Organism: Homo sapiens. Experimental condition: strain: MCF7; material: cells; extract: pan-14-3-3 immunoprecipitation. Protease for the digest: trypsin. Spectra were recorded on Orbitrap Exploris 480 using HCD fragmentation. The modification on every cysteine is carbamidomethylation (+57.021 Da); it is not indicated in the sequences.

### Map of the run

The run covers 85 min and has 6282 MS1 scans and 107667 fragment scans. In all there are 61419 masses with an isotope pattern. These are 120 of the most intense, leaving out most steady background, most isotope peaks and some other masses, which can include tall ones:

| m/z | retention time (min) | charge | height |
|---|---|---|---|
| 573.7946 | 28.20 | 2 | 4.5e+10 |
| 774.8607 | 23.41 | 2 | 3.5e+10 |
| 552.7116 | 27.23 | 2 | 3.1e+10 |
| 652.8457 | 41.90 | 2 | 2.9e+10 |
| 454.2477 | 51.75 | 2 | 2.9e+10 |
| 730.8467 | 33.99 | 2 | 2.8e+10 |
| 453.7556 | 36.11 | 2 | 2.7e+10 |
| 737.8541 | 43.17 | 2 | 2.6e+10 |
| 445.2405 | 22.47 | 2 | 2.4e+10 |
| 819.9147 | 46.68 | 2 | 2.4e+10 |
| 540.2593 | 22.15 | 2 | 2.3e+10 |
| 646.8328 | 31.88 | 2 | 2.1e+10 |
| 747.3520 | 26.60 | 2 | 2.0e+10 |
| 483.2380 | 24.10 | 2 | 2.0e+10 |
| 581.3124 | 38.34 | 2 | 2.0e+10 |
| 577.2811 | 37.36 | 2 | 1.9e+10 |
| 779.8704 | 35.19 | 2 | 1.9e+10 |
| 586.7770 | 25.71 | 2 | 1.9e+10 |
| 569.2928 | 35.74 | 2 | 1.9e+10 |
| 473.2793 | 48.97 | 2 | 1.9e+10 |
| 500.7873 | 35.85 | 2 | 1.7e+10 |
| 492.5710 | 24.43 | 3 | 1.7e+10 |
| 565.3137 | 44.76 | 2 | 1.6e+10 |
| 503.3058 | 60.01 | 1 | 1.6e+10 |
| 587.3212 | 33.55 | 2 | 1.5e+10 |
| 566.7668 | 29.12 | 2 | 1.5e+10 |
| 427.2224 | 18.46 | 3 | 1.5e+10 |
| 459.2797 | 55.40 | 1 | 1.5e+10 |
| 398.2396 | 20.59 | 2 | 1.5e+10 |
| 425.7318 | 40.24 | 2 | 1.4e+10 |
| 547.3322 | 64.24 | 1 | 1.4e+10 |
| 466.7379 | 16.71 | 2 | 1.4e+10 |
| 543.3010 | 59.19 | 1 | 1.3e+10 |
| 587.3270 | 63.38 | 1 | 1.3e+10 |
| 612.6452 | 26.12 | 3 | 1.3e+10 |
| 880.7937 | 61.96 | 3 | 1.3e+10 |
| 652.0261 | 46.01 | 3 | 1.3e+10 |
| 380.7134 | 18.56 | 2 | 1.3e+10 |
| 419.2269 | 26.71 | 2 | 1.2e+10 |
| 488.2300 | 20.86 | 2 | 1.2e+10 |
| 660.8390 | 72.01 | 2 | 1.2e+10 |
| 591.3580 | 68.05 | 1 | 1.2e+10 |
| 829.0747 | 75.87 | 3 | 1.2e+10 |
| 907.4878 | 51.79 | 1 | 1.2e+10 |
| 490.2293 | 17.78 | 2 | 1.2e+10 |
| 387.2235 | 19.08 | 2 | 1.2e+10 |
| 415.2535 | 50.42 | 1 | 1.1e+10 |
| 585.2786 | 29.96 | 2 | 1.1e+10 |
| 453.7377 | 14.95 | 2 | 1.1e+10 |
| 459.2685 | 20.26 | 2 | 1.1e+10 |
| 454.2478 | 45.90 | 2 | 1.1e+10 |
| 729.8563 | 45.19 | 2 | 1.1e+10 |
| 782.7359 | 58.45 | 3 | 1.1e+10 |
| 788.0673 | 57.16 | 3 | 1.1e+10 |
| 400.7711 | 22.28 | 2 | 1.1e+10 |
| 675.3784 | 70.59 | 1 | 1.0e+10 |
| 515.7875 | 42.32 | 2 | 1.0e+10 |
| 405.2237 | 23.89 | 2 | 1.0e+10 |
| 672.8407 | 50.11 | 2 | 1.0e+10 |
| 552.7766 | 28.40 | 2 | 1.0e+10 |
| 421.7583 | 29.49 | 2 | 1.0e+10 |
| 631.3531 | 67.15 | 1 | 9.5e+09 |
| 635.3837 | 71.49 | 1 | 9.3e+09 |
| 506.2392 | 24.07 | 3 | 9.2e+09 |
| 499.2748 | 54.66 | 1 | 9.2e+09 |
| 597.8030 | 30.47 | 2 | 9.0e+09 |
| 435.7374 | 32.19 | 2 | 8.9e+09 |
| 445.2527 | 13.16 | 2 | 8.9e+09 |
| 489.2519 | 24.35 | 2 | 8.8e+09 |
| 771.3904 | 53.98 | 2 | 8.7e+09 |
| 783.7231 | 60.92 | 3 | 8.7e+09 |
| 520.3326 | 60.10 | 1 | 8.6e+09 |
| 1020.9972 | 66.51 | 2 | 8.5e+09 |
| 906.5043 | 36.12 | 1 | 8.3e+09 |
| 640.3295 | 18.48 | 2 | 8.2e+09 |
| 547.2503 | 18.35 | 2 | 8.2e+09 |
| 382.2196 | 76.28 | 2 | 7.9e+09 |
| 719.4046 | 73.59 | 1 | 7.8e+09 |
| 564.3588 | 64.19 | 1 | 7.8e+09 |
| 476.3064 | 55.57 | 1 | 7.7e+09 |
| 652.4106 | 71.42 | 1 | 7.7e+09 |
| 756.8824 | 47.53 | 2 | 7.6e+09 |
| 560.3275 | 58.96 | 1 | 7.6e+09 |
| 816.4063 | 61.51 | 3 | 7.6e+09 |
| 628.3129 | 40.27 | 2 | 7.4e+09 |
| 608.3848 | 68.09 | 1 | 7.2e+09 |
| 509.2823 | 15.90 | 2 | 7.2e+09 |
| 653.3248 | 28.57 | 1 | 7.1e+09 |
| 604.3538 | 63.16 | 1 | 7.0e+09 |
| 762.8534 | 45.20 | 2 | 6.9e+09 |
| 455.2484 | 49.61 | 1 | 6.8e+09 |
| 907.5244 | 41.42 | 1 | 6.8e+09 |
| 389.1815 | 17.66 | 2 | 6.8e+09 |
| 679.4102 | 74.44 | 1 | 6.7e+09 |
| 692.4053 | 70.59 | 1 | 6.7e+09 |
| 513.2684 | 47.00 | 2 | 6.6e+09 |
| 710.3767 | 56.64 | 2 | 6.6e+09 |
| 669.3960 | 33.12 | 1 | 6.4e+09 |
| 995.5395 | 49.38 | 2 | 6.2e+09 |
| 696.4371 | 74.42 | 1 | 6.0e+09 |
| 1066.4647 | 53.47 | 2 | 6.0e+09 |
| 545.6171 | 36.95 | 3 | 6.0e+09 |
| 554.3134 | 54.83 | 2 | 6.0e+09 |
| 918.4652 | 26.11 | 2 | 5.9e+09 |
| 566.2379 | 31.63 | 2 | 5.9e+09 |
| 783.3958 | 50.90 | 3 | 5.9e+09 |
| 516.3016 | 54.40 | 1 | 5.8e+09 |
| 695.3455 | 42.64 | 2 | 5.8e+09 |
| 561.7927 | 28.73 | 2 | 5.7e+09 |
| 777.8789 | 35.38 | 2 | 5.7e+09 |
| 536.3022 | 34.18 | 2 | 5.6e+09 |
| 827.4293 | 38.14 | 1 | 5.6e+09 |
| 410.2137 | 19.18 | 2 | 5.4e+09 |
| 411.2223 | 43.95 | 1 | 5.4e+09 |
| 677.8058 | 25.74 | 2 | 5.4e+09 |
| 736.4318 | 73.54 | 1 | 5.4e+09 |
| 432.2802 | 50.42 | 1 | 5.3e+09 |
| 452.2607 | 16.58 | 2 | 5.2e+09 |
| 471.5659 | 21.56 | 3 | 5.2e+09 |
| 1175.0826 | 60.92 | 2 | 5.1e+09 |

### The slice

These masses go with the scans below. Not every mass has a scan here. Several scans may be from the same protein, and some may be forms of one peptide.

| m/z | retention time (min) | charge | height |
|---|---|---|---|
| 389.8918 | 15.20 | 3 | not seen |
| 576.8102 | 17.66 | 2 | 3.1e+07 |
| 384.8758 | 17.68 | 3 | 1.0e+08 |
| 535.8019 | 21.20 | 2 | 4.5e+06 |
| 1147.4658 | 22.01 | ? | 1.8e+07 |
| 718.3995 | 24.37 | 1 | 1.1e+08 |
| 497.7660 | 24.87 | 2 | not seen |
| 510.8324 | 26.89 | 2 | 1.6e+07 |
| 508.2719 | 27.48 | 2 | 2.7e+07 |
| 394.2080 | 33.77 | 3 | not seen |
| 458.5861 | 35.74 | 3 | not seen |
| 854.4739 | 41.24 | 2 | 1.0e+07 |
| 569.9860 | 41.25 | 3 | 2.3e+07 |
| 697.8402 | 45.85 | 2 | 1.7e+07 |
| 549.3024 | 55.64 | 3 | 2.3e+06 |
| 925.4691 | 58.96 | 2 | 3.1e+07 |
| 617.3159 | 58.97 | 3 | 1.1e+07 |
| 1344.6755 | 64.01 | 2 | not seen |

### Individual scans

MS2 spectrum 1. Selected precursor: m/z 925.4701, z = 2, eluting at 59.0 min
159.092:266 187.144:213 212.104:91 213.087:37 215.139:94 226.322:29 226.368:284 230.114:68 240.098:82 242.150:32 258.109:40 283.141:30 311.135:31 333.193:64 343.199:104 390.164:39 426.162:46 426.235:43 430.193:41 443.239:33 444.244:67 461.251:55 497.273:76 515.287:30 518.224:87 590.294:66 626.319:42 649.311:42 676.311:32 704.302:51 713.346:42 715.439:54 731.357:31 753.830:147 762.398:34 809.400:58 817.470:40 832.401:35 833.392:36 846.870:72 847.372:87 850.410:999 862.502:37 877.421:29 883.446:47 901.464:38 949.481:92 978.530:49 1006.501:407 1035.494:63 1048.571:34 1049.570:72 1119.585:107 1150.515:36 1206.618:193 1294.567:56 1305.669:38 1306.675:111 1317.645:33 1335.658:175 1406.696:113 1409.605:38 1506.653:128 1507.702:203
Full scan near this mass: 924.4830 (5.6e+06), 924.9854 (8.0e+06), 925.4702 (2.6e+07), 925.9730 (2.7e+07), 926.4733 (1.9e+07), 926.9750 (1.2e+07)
Ranking:
#1 TIQTAESLGVPYEQWK 0.99
From: 6-phosphofructo-2-kinase/fructose-2,6-bisphosphatase 2 (PFKFB2, O60825)
Peak identities: 333.193 (y2), 461.251 (y3), 590.294 (y4), 850.410 (y6), 949.481 (y7), 1006.501 (y8), 1119.585 (y9), 1206.618 (y10), 1335.658 (y11), 1406.696 (y12), 215.139 (b2), 343.199 (b3), 444.244 (b4), 515.287 (b5), 731.357 (b7), 901.464 (b9), 443.239 (y3-H2O), 832.401 (y6-H2O), 1317.645 (y11-H2O), 809.400 (y14-H2O++), 426.235 (b4-H2O), 497.273 (b5-H2O), 626.319 (b6-H2O), 713.346 (b7-H2O), 883.446 (b9-H2O), 187.144 (a2), 212.104 (internal-QT-H2O), 230.114 (internal-QT), 240.098 (internal-EQ-H2O), 242.150 (internal-IQ), 258.109 (internal-EQ), 390.164 (internal-PYE), 430.193 (internal-QTAE), 518.224 (internal-PYEQ), 704.302 (internal-PYEQW), 159.092 (imm(W))

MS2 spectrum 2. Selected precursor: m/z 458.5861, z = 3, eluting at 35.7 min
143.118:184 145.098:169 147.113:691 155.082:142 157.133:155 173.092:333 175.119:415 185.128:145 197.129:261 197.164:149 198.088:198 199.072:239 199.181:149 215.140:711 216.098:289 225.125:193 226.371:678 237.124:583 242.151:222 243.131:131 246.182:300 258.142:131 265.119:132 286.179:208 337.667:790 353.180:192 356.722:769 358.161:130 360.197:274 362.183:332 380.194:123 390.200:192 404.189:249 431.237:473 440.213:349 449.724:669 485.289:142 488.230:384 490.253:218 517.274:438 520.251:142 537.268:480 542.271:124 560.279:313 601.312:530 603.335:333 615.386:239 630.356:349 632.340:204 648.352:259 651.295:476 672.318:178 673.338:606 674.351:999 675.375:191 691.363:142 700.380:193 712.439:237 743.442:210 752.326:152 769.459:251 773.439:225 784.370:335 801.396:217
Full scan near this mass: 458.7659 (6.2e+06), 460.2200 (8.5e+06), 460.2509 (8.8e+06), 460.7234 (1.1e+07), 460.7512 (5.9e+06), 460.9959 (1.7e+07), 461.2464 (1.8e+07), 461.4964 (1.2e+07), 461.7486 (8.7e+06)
Ranking:
#1 KQCALVALEDVK 0.90
From: 6-phosphofructo-2-kinase/fructose-2,6-bisphosphatase 2 (PFKFB2, O60825)
Peak identities: 147.113 (y1), 246.182 (y2), 490.253 (y4), 603.335 (y5), 773.439 (y7), 488.230 (b4), 601.312 (b5), 700.380 (b6)
Looks chimeric with: KGWLYYEAGQR, charge 3, m/z 457.57; its peaks: 175.119 (y1), 360.197 (y3), 431.237 (y4), 485.289 (b4), 560.279 (y5), 648.352 (b5)

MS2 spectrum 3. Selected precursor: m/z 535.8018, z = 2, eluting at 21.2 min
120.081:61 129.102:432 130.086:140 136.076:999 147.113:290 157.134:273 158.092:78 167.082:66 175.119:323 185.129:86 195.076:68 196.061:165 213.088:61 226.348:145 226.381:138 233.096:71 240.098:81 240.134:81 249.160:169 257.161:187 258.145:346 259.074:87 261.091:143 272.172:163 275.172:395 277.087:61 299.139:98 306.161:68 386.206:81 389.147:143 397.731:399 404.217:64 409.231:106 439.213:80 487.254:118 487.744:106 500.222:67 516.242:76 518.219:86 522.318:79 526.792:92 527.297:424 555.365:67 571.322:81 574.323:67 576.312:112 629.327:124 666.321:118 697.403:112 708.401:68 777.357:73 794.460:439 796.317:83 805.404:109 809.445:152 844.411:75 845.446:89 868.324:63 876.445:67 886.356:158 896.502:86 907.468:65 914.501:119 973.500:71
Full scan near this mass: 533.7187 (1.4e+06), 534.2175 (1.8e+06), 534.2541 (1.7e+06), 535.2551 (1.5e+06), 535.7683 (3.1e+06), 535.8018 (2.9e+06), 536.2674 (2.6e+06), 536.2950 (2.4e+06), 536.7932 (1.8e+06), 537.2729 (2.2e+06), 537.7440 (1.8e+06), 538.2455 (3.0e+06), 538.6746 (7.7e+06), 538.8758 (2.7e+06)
Ranking:
#1 RTEELPLGR 0.90
From: Glutaminyl-peptide cyclotransferase-like protein (QPCTL, Q9NXS2)
Peak identities: 175.119 (y1), 555.365 (y5), 914.501 (y8), 516.242 (b4), 629.327 (b5), 158.092 (y1-NH3), 306.161 (b5-H2O++), 526.792 (p-H2O++)

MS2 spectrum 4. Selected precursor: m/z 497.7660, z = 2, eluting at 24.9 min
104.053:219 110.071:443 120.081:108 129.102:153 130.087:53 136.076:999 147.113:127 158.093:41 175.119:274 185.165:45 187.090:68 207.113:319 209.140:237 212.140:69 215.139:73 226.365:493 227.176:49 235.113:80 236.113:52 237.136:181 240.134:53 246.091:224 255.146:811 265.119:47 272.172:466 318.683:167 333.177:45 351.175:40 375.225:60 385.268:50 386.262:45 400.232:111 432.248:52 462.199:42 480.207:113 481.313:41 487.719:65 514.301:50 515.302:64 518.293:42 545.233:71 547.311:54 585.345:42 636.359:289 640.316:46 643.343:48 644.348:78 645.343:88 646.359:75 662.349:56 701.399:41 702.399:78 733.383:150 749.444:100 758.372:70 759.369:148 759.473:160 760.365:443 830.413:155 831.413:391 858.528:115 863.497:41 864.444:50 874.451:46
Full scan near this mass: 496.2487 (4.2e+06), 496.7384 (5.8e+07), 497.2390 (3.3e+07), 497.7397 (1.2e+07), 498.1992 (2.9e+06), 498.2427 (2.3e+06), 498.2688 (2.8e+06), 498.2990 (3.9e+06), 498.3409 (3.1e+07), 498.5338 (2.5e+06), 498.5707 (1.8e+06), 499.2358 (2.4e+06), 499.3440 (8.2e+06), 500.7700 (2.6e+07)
Ranking:
#1 MNIHVQPR 0.99
From: 6-phosphofructo-2-kinase/fructose-2,6-bisphosphatase 2 (PFKFB2, O60825) (or a close relative)
Peak identities: 175.119 (y1), 272.172 (y2), 400.232 (y3), 636.359 (y5), 318.683 (y5++), 749.444 (y6), 375.225 (y6++), 432.248 (y7++), 246.091 (b2), 158.093 (y1-NH3), 255.146 (y2-NH3), 104.053 (imm(M)), 110.071 (imm(H))

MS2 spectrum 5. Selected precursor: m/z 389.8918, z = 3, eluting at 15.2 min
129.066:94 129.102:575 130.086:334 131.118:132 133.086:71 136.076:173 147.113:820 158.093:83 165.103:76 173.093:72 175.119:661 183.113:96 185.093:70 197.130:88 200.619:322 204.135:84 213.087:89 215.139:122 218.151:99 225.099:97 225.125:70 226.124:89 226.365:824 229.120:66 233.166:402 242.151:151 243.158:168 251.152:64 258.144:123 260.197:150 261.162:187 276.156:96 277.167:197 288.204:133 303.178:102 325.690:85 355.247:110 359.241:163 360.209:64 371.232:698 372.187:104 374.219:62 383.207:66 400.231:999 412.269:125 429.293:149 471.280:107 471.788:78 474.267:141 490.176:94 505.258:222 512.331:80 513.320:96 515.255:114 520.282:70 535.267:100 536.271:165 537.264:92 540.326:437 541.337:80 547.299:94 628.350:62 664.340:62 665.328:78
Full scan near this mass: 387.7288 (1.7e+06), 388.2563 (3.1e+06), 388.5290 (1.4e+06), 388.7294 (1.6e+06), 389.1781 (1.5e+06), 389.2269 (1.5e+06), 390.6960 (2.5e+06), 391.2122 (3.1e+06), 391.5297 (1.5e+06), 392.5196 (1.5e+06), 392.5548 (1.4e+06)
Ranking:
#1 RVVGQLDPQR 0.99
From: Glutaminyl-peptide cyclotransferase-like protein (QPCTL, Q9NXS2)
Peak identities: 175.119 (y1), 303.178 (y2), 400.231 (y3), 200.619 (y3++), 515.255 (y4), 355.247 (b3), 412.269 (b4), 540.326 (b5), 158.093 (y1-NH3), 383.207 (y3-NH3), 512.331 (a5)

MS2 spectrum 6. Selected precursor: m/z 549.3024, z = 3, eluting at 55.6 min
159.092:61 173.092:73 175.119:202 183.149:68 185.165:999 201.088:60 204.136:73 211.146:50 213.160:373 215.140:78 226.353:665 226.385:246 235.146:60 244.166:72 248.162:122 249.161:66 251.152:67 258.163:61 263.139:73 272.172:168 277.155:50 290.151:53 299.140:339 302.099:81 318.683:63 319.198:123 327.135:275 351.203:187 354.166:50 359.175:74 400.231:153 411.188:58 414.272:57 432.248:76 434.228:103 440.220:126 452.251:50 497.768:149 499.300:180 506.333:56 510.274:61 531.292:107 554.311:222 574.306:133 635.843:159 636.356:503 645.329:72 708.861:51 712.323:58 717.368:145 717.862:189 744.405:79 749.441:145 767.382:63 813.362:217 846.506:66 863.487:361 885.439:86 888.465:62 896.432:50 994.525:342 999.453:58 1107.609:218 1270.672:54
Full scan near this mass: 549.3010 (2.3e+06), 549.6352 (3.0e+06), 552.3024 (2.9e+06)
Against scan 4, the neutral mass is about 651.37 Da heavier. Shared peaks include scan 4's y1, y2, y3, y5, y5++, y6 and y7++.
Ranking:
#1 IVYYLMNIHVQPR 0.99
From: 6-phosphofructo-2-kinase/fructose-2,6-bisphosphatase 2 (PFKFB2, O60825) (or a close relative)
Peak identities: 175.119 (y1), 272.172 (y2), 400.231 (y3), 499.300 (y4), 636.356 (y5), 318.683 (y5++), 749.441 (y6), 863.487 (y7), 432.248 (y7++), 994.525 (y8), 497.768 (y8++), 1107.609 (y9), 554.311 (y9++), 1270.672 (y10), 635.843 (y10++), 717.368 (y11++), 213.160 (b2), 574.306 (b9++), 708.861 (y11-NH3++), 185.165 (a2), 235.146 (internal-VY-CO), 249.161 (internal-YL-CO), 251.152 (internal-IH), 263.139 (internal-VY), 277.155 (internal-YL), 299.140 (internal-YY-CO), 327.135 (internal-YY), 359.175 (internal-LMN), 440.220 (internal-YYL)

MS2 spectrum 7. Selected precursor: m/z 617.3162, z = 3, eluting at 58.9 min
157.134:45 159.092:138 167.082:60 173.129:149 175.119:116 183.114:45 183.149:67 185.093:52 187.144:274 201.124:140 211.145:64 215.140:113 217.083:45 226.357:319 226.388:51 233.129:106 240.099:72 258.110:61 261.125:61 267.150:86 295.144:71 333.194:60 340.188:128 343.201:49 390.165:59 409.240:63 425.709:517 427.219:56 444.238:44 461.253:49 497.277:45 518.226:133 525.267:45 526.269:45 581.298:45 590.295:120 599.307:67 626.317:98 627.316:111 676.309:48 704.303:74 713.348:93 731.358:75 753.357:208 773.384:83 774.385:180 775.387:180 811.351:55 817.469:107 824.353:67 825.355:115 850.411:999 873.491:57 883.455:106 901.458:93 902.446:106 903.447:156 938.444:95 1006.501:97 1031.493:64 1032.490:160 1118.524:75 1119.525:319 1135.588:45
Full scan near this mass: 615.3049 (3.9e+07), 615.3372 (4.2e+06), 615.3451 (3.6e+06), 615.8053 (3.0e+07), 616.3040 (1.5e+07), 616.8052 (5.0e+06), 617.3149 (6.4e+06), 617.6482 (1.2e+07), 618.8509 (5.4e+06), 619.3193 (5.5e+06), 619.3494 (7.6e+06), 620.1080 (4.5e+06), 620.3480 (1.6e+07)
The same neutral mass as scan 1, in a different charge state and at about the same time. Recurring here: that scan's b3, b7, b9, y2, y3, y4, y6 and y8.
Ranking:
#1 TIQTAESLGVPYEQWK 0.99
From: 6-phosphofructo-2-kinase/fructose-2,6-bisphosphatase 2 (PFKFB2, O60825)
Peak identities: 333.194 (y2), 461.253 (y3), 590.295 (y4), 753.357 (y5), 850.411 (y6), 425.709 (y6++), 1006.501 (y8), 215.140 (b2), 343.201 (b3), 731.358 (b7), 901.458 (b9), 427.219 (b4-NH3), 497.277 (b5-H2O), 626.317 (b6-H2O), 713.348 (b7-H2O), 883.455 (b9-H2O), 187.144 (a2), 173.129 (internal-SL-CO), 183.114 (internal-SL-H2O), 201.124 (internal-SL), 217.083 (internal-ES), 233.129 (internal-PY-CO), 240.099 (internal-EQ-H2O), 258.110 (internal-EQ), 261.125 (internal-PY), 390.165 (internal-PYE), 518.226 (internal-PYEQ), 704.303 (internal-PYEQW), 159.092 (imm(W))

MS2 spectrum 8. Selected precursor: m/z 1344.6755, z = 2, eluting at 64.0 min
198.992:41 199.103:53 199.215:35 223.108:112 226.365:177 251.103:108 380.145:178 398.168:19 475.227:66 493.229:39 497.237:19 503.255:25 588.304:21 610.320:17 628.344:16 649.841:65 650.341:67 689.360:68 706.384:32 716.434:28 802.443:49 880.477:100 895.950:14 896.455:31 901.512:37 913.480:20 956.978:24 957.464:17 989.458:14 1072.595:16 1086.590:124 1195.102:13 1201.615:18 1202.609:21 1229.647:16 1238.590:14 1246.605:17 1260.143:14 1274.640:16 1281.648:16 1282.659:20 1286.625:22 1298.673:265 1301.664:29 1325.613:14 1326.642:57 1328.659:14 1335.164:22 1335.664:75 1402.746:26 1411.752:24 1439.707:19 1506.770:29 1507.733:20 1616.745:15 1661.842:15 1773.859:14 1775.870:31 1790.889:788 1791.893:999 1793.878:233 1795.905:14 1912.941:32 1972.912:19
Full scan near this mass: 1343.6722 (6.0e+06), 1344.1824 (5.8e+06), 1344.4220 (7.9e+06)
Ranking:
#1 VAELYSIHNSGDKSDIQDLLESVR 0.90
From: Cytospin-A (SPECC1L, Q69YQ0)
Peak identities: 716.434 (y6), 1072.595 (y9), 1274.640 (y11), 1402.746 (y12), 1661.842 (y15), 1775.870 (y16), 1912.941 (y17), 956.978 (y17++), 1195.102 (y21++), 913.480 (b8), 1286.625 (b12), 1616.745 (b15), 1972.912 (b18), 1335.664 (p-H2O++)

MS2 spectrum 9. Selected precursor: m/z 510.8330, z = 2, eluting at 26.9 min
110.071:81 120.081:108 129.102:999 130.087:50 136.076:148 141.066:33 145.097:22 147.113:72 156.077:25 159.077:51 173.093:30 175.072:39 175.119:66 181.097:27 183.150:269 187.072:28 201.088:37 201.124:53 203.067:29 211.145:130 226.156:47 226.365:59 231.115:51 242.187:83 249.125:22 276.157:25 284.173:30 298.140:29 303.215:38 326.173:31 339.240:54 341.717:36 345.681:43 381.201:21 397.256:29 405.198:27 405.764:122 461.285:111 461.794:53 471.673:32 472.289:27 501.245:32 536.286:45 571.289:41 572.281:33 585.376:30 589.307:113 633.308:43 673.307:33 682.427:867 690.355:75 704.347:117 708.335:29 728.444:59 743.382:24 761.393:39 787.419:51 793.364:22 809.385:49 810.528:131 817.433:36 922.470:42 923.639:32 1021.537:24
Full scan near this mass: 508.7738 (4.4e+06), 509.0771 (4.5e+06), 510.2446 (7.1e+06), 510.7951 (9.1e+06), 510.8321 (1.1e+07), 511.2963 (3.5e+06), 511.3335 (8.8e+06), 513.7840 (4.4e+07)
Ranking:
#1 PLKPLSPLR 0.98
From: 6-phosphofructo-2-kinase/fructose-2,6-bisphosphatase 2 (PFKFB2, O60825)
Peak identities: 175.119 (y1), 472.289 (y4), 585.376 (y5), 682.427 (y6), 341.717 (y6++), 810.528 (y7), 405.764 (y7++), 211.145 (b2), 339.240 (b3), 183.150 (a2)

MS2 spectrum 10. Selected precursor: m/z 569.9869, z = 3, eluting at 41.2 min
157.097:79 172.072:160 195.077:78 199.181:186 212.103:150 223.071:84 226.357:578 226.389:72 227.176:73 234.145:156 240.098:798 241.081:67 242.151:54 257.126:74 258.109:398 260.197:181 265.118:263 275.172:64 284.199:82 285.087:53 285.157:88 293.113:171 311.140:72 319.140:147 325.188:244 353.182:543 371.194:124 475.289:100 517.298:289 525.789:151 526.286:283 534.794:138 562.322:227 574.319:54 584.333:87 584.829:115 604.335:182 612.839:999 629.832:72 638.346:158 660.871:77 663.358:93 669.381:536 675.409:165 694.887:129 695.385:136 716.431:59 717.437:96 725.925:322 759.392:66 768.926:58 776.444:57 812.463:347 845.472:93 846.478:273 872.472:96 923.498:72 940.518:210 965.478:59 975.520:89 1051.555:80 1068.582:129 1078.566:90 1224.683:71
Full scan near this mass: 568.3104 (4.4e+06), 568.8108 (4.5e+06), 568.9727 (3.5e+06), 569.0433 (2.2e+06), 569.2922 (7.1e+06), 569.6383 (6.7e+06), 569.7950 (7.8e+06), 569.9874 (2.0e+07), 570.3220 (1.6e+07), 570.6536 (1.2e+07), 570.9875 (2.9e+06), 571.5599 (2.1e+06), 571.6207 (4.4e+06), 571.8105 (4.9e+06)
Ranking:
#1 EQLLGVQQHLSNTLK 0.99
From: Cytospin-A (SPECC1L, Q69YQ0)
Peak identities: 260.197 (y2), 475.289 (y4), 562.322 (y5), 675.409 (y6), 812.463 (y7), 940.518 (y8), 1068.582 (y9), 534.794 (y9++), 584.333 (y10++), 1224.683 (y11), 612.839 (y11++), 669.381 (y12++), 725.925 (y13++), 258.109 (b2), 371.194 (b3), 923.498 (y8-NH3), 1051.555 (y9-NH3), 525.789 (y9-H2O++), 526.286 (y9-NH3++), 604.335 (y11-NH3++), 660.871 (y12-NH3++), 240.098 (b2-H2O), 241.081 (b2-NH3), 353.182 (b3-H2O), 157.097 (internal-GV), 199.181 (internal-LL-CO), 227.176 (internal-LL), 242.151 (internal-QL), 257.126 (internal-QQ), 284.199 (internal-LLG), 285.157 (internal-GVQ), 584.829 (y10++ M+1)

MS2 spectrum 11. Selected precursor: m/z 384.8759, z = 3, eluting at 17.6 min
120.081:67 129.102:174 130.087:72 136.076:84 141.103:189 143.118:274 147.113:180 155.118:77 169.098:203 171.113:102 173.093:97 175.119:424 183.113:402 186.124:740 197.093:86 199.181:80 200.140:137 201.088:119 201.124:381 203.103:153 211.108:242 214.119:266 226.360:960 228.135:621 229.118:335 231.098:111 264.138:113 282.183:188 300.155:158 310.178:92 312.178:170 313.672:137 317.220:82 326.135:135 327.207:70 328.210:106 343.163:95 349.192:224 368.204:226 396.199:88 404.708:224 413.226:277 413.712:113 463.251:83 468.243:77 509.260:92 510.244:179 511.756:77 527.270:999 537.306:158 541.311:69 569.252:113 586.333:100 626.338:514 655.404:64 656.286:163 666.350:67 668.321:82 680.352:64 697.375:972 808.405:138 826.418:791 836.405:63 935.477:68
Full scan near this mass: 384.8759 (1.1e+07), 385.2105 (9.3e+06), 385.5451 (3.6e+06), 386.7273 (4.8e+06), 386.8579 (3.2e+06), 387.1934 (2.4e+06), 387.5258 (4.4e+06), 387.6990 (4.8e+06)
Ranking:
#1 LNVEAVNTHR 0.99
From: 6-phosphofructo-2-kinase/fructose-2,6-bisphosphatase 2 (PFKFB2, O60825) (or a close relative)
Peak identities: 175.119 (y1), 312.178 (y2), 413.226 (y3), 527.270 (y4), 264.138 (y4++), 313.672 (y5++), 697.375 (y6), 349.192 (y6++), 826.418 (y7), 413.712 (y7++), 463.251 (y8++), 228.135 (b2), 327.207 (b3), 396.199 (y3-NH3), 509.260 (y4-H2O), 510.244 (y4-NH3), 680.352 (y6-NH3), 808.405 (y7-H2O), 404.708 (y7-H2O++), 511.756 (y9-NH3++), 211.108 (b2-NH3), 310.178 (b3-NH3), 200.140 (a2), 143.118 (internal-AV-CO), 171.113 (internal-AV), 173.093 (internal-EA-CO), 186.124 (internal-NV-CO), 201.088 (internal-EA), 201.124 (internal-VE-CO), 214.119 (internal-NV), 229.118 (internal-VE), 300.155 (internal-VEA), 343.163 (internal-NVE)

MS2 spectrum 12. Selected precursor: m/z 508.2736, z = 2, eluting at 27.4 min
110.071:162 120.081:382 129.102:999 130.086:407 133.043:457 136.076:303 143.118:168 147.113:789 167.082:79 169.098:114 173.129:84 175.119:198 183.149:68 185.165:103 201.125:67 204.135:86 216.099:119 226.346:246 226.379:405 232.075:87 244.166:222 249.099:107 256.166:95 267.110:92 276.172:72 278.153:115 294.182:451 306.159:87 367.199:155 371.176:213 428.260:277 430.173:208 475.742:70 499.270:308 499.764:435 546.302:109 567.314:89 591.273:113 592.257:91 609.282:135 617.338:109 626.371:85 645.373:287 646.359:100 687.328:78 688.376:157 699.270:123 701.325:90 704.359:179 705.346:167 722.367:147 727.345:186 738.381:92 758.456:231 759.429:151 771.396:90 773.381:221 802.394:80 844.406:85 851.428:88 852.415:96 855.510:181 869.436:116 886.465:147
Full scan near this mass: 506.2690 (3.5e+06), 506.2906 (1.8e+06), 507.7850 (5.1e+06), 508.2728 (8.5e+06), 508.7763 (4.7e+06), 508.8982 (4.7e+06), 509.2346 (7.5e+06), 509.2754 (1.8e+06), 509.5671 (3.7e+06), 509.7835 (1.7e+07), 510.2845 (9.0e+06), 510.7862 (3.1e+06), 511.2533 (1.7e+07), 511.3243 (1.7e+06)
Ranking:
#1 CPLHTIFK 0.99
From: 6-phosphofructo-2-kinase/fructose-2,6-bisphosphatase 2 (PFKFB2, O60825)
Peak identities: 147.113 (y1), 294.182 (y2), 645.373 (y5), 758.456 (y6), 855.510 (y7), 428.260 (y7++), 371.176 (b3), 609.282 (b5), 722.367 (b6), 869.436 (b7), 129.102 (y1-H2O), 130.086 (y1-NH3), 276.172 (y2-H2O), 591.273 (b5-H2O), 704.359 (b6-H2O), 851.428 (b7-H2O), 133.043 (a1), 499.270 (p-H2O++), 499.764 (p-NH3++), 110.071 (imm(H)), 120.081 (imm(F))

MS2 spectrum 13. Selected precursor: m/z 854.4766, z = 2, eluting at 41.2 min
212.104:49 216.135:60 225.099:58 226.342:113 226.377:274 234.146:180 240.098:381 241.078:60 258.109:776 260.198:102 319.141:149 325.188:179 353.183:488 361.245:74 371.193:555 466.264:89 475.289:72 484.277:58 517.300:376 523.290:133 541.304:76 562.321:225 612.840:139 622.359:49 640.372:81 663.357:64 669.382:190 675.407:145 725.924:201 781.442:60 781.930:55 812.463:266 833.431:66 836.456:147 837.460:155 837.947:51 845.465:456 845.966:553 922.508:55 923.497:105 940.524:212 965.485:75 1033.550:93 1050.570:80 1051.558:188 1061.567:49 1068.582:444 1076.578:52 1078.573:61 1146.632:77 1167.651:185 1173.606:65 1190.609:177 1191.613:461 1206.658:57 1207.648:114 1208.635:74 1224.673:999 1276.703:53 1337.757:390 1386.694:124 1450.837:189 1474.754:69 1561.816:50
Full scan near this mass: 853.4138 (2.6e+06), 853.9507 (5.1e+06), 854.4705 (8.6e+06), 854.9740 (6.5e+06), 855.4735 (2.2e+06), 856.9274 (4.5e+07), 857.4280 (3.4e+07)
The same neutral mass as scan 10, in a different charge state and at about the same time. Recurring here: that scan's y6, y7, y8, y9, y11, y11++, y12++ and y13++.
Ranking:
#1 EQLLGVQQHLSNTLK 0.99
From: Cytospin-A (SPECC1L, Q69YQ0)
Peak identities: 260.198 (y2), 361.245 (y3), 475.289 (y4), 562.321 (y5), 675.407 (y6), 812.463 (y7), 940.524 (y8), 1068.582 (y9), 1167.651 (y10), 1224.673 (y11), 612.840 (y11++), 1337.757 (y12), 669.382 (y12++), 1450.837 (y13), 725.924 (y13++), 258.109 (b2), 371.193 (b3), 484.277 (b4), 541.304 (b5), 640.372 (b6), 1033.550 (b9), 1146.632 (b10), 922.508 (y8-H2O), 923.497 (y8-NH3), 1050.570 (y9-H2O), 1051.558 (y9-NH3), 1206.658 (y11-H2O), 1207.648 (y11-NH3), 781.442 (y14-NH3++), 240.098 (b2-H2O), 353.183 (b3-H2O), 466.264 (b4-H2O), 523.290 (b5-H2O), 622.359 (b6-H2O), 845.465 (p-H2O++), 845.966 (p-NH3++)

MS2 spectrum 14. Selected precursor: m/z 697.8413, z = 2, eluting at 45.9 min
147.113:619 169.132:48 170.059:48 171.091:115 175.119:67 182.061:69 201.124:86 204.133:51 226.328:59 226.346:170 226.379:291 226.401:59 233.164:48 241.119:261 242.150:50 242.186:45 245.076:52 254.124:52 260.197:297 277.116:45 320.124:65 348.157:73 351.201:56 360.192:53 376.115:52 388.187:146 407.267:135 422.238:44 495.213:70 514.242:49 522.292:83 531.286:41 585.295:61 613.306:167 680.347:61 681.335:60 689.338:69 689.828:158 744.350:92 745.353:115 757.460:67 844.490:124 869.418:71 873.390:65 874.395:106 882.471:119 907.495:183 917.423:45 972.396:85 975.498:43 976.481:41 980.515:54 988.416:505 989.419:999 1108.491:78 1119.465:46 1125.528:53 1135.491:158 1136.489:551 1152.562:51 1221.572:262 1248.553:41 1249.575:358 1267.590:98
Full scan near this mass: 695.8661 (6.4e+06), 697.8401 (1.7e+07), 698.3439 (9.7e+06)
Ranking:
#1 NRENVMEDFLK 0.99
From: 6-phosphofructo-2-kinase/fructose-2,6-bisphosphatase 2 (PFKFB2, O60825)
Peak identities: 147.113 (y1), 260.197 (y2), 407.267 (y3), 522.292 (y4), 514.242 (b4), 613.306 (b5), 744.350 (b6), 873.390 (b7), 988.416 (b8), 1135.491 (b9), 1248.553 (b10), 242.186 (y2-H2O), 254.124 (b2-NH3), 689.338 (p-NH3++), 376.115 (internal-MED)

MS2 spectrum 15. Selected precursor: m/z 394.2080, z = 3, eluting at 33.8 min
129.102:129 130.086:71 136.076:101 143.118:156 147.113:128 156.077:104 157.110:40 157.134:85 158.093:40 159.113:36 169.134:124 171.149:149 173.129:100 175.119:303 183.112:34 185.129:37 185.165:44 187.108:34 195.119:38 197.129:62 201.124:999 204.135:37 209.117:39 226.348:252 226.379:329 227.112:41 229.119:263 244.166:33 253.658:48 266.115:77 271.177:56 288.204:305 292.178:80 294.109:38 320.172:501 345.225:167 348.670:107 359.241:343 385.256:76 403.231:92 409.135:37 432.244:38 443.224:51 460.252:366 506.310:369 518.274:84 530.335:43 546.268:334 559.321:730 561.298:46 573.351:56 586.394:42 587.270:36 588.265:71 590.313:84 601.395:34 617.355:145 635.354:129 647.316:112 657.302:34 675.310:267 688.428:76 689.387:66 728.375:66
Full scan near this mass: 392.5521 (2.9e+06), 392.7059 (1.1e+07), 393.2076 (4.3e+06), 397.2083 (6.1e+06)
Ranking:
#1 RYPEEFALR 0.99
From: 6-phosphofructo-2-kinase/fructose-2,6-bisphosphatase 2 (PFKFB2, O60825)
Peak identities: 175.119 (y1), 288.204 (y2), 359.241 (y3), 506.310 (y4), 253.658 (y4++), 635.354 (y5), 320.172 (b2), 209.117 (b3++), 546.268 (b4), 675.310 (b5), 157.110 (y1-H2O), 158.093 (y1-NH3), 271.177 (y2-NH3), 657.302 (b5-H2O), 292.178 (a2), 518.274 (a4), 647.316 (a5), 136.076 (imm(Y))

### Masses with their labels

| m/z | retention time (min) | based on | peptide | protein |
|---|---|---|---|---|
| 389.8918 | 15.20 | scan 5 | RVVGQLDPQR | QPCTL |
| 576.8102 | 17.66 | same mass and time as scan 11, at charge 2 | LNVEAVNTHR | PFKFB2 (or a close relative) |
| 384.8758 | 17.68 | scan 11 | LNVEAVNTHR | PFKFB2 (or a close relative) |
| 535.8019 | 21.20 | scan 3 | RTEELPLGR | QPCTL |
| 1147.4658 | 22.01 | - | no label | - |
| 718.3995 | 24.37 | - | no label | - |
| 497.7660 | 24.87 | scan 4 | MNIHVQPR | PFKFB2 (or a close relative) |
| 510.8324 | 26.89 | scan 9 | PLKPLSPLR | PFKFB2 |
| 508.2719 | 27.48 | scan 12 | CPLHTIFK | PFKFB2 |
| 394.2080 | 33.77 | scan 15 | RYPEEFALR | PFKFB2 |
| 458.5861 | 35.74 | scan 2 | KQCALVALEDVK | PFKFB2 |
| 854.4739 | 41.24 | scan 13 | EQLLGVQQHLSNTLK | SPECC1L |
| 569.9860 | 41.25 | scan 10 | EQLLGVQQHLSNTLK | SPECC1L |
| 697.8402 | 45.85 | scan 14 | NRENVMEDFLK | PFKFB2 |
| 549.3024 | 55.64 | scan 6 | IVYYLMNIHVQPR | PFKFB2 (or a close relative) |
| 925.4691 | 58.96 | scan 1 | TIQTAESLGVPYEQWK | PFKFB2 |
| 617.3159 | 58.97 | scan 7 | TIQTAESLGVPYEQWK | PFKFB2 |
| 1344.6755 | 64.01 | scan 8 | VAELYSIHNSGDKSDIQDLLESVR | SPECC1L |

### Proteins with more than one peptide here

- Scans 1, 2, 4, 6, 7, 9, 11, 12, 14 and 15: 9 peptides of 6-phosphofructo-2-kinase/fructose-2,6-bisphosphatase 2 (PFKFB2, O60825). These scans cover residues 103-114, 182-192, 238-250, 307-322, 343-351, 415-422, 437-446 and 488-496 of its 505 residues. 3 of the peptides could also come from a close relative.
- Scans 3 and 5: 2 peptides of Glutaminyl-peptide cyclotransferase-like protein (QPCTL, Q9NXS2). These scans cover residues 58-66 and 83-92 of its 382 residues.
- Scans 8, 10 and 13: 2 peptides of Cytospin-A (SPECC1L, Q69YQ0). These scans cover residues 507-521 and 590-613 of its 1117 residues.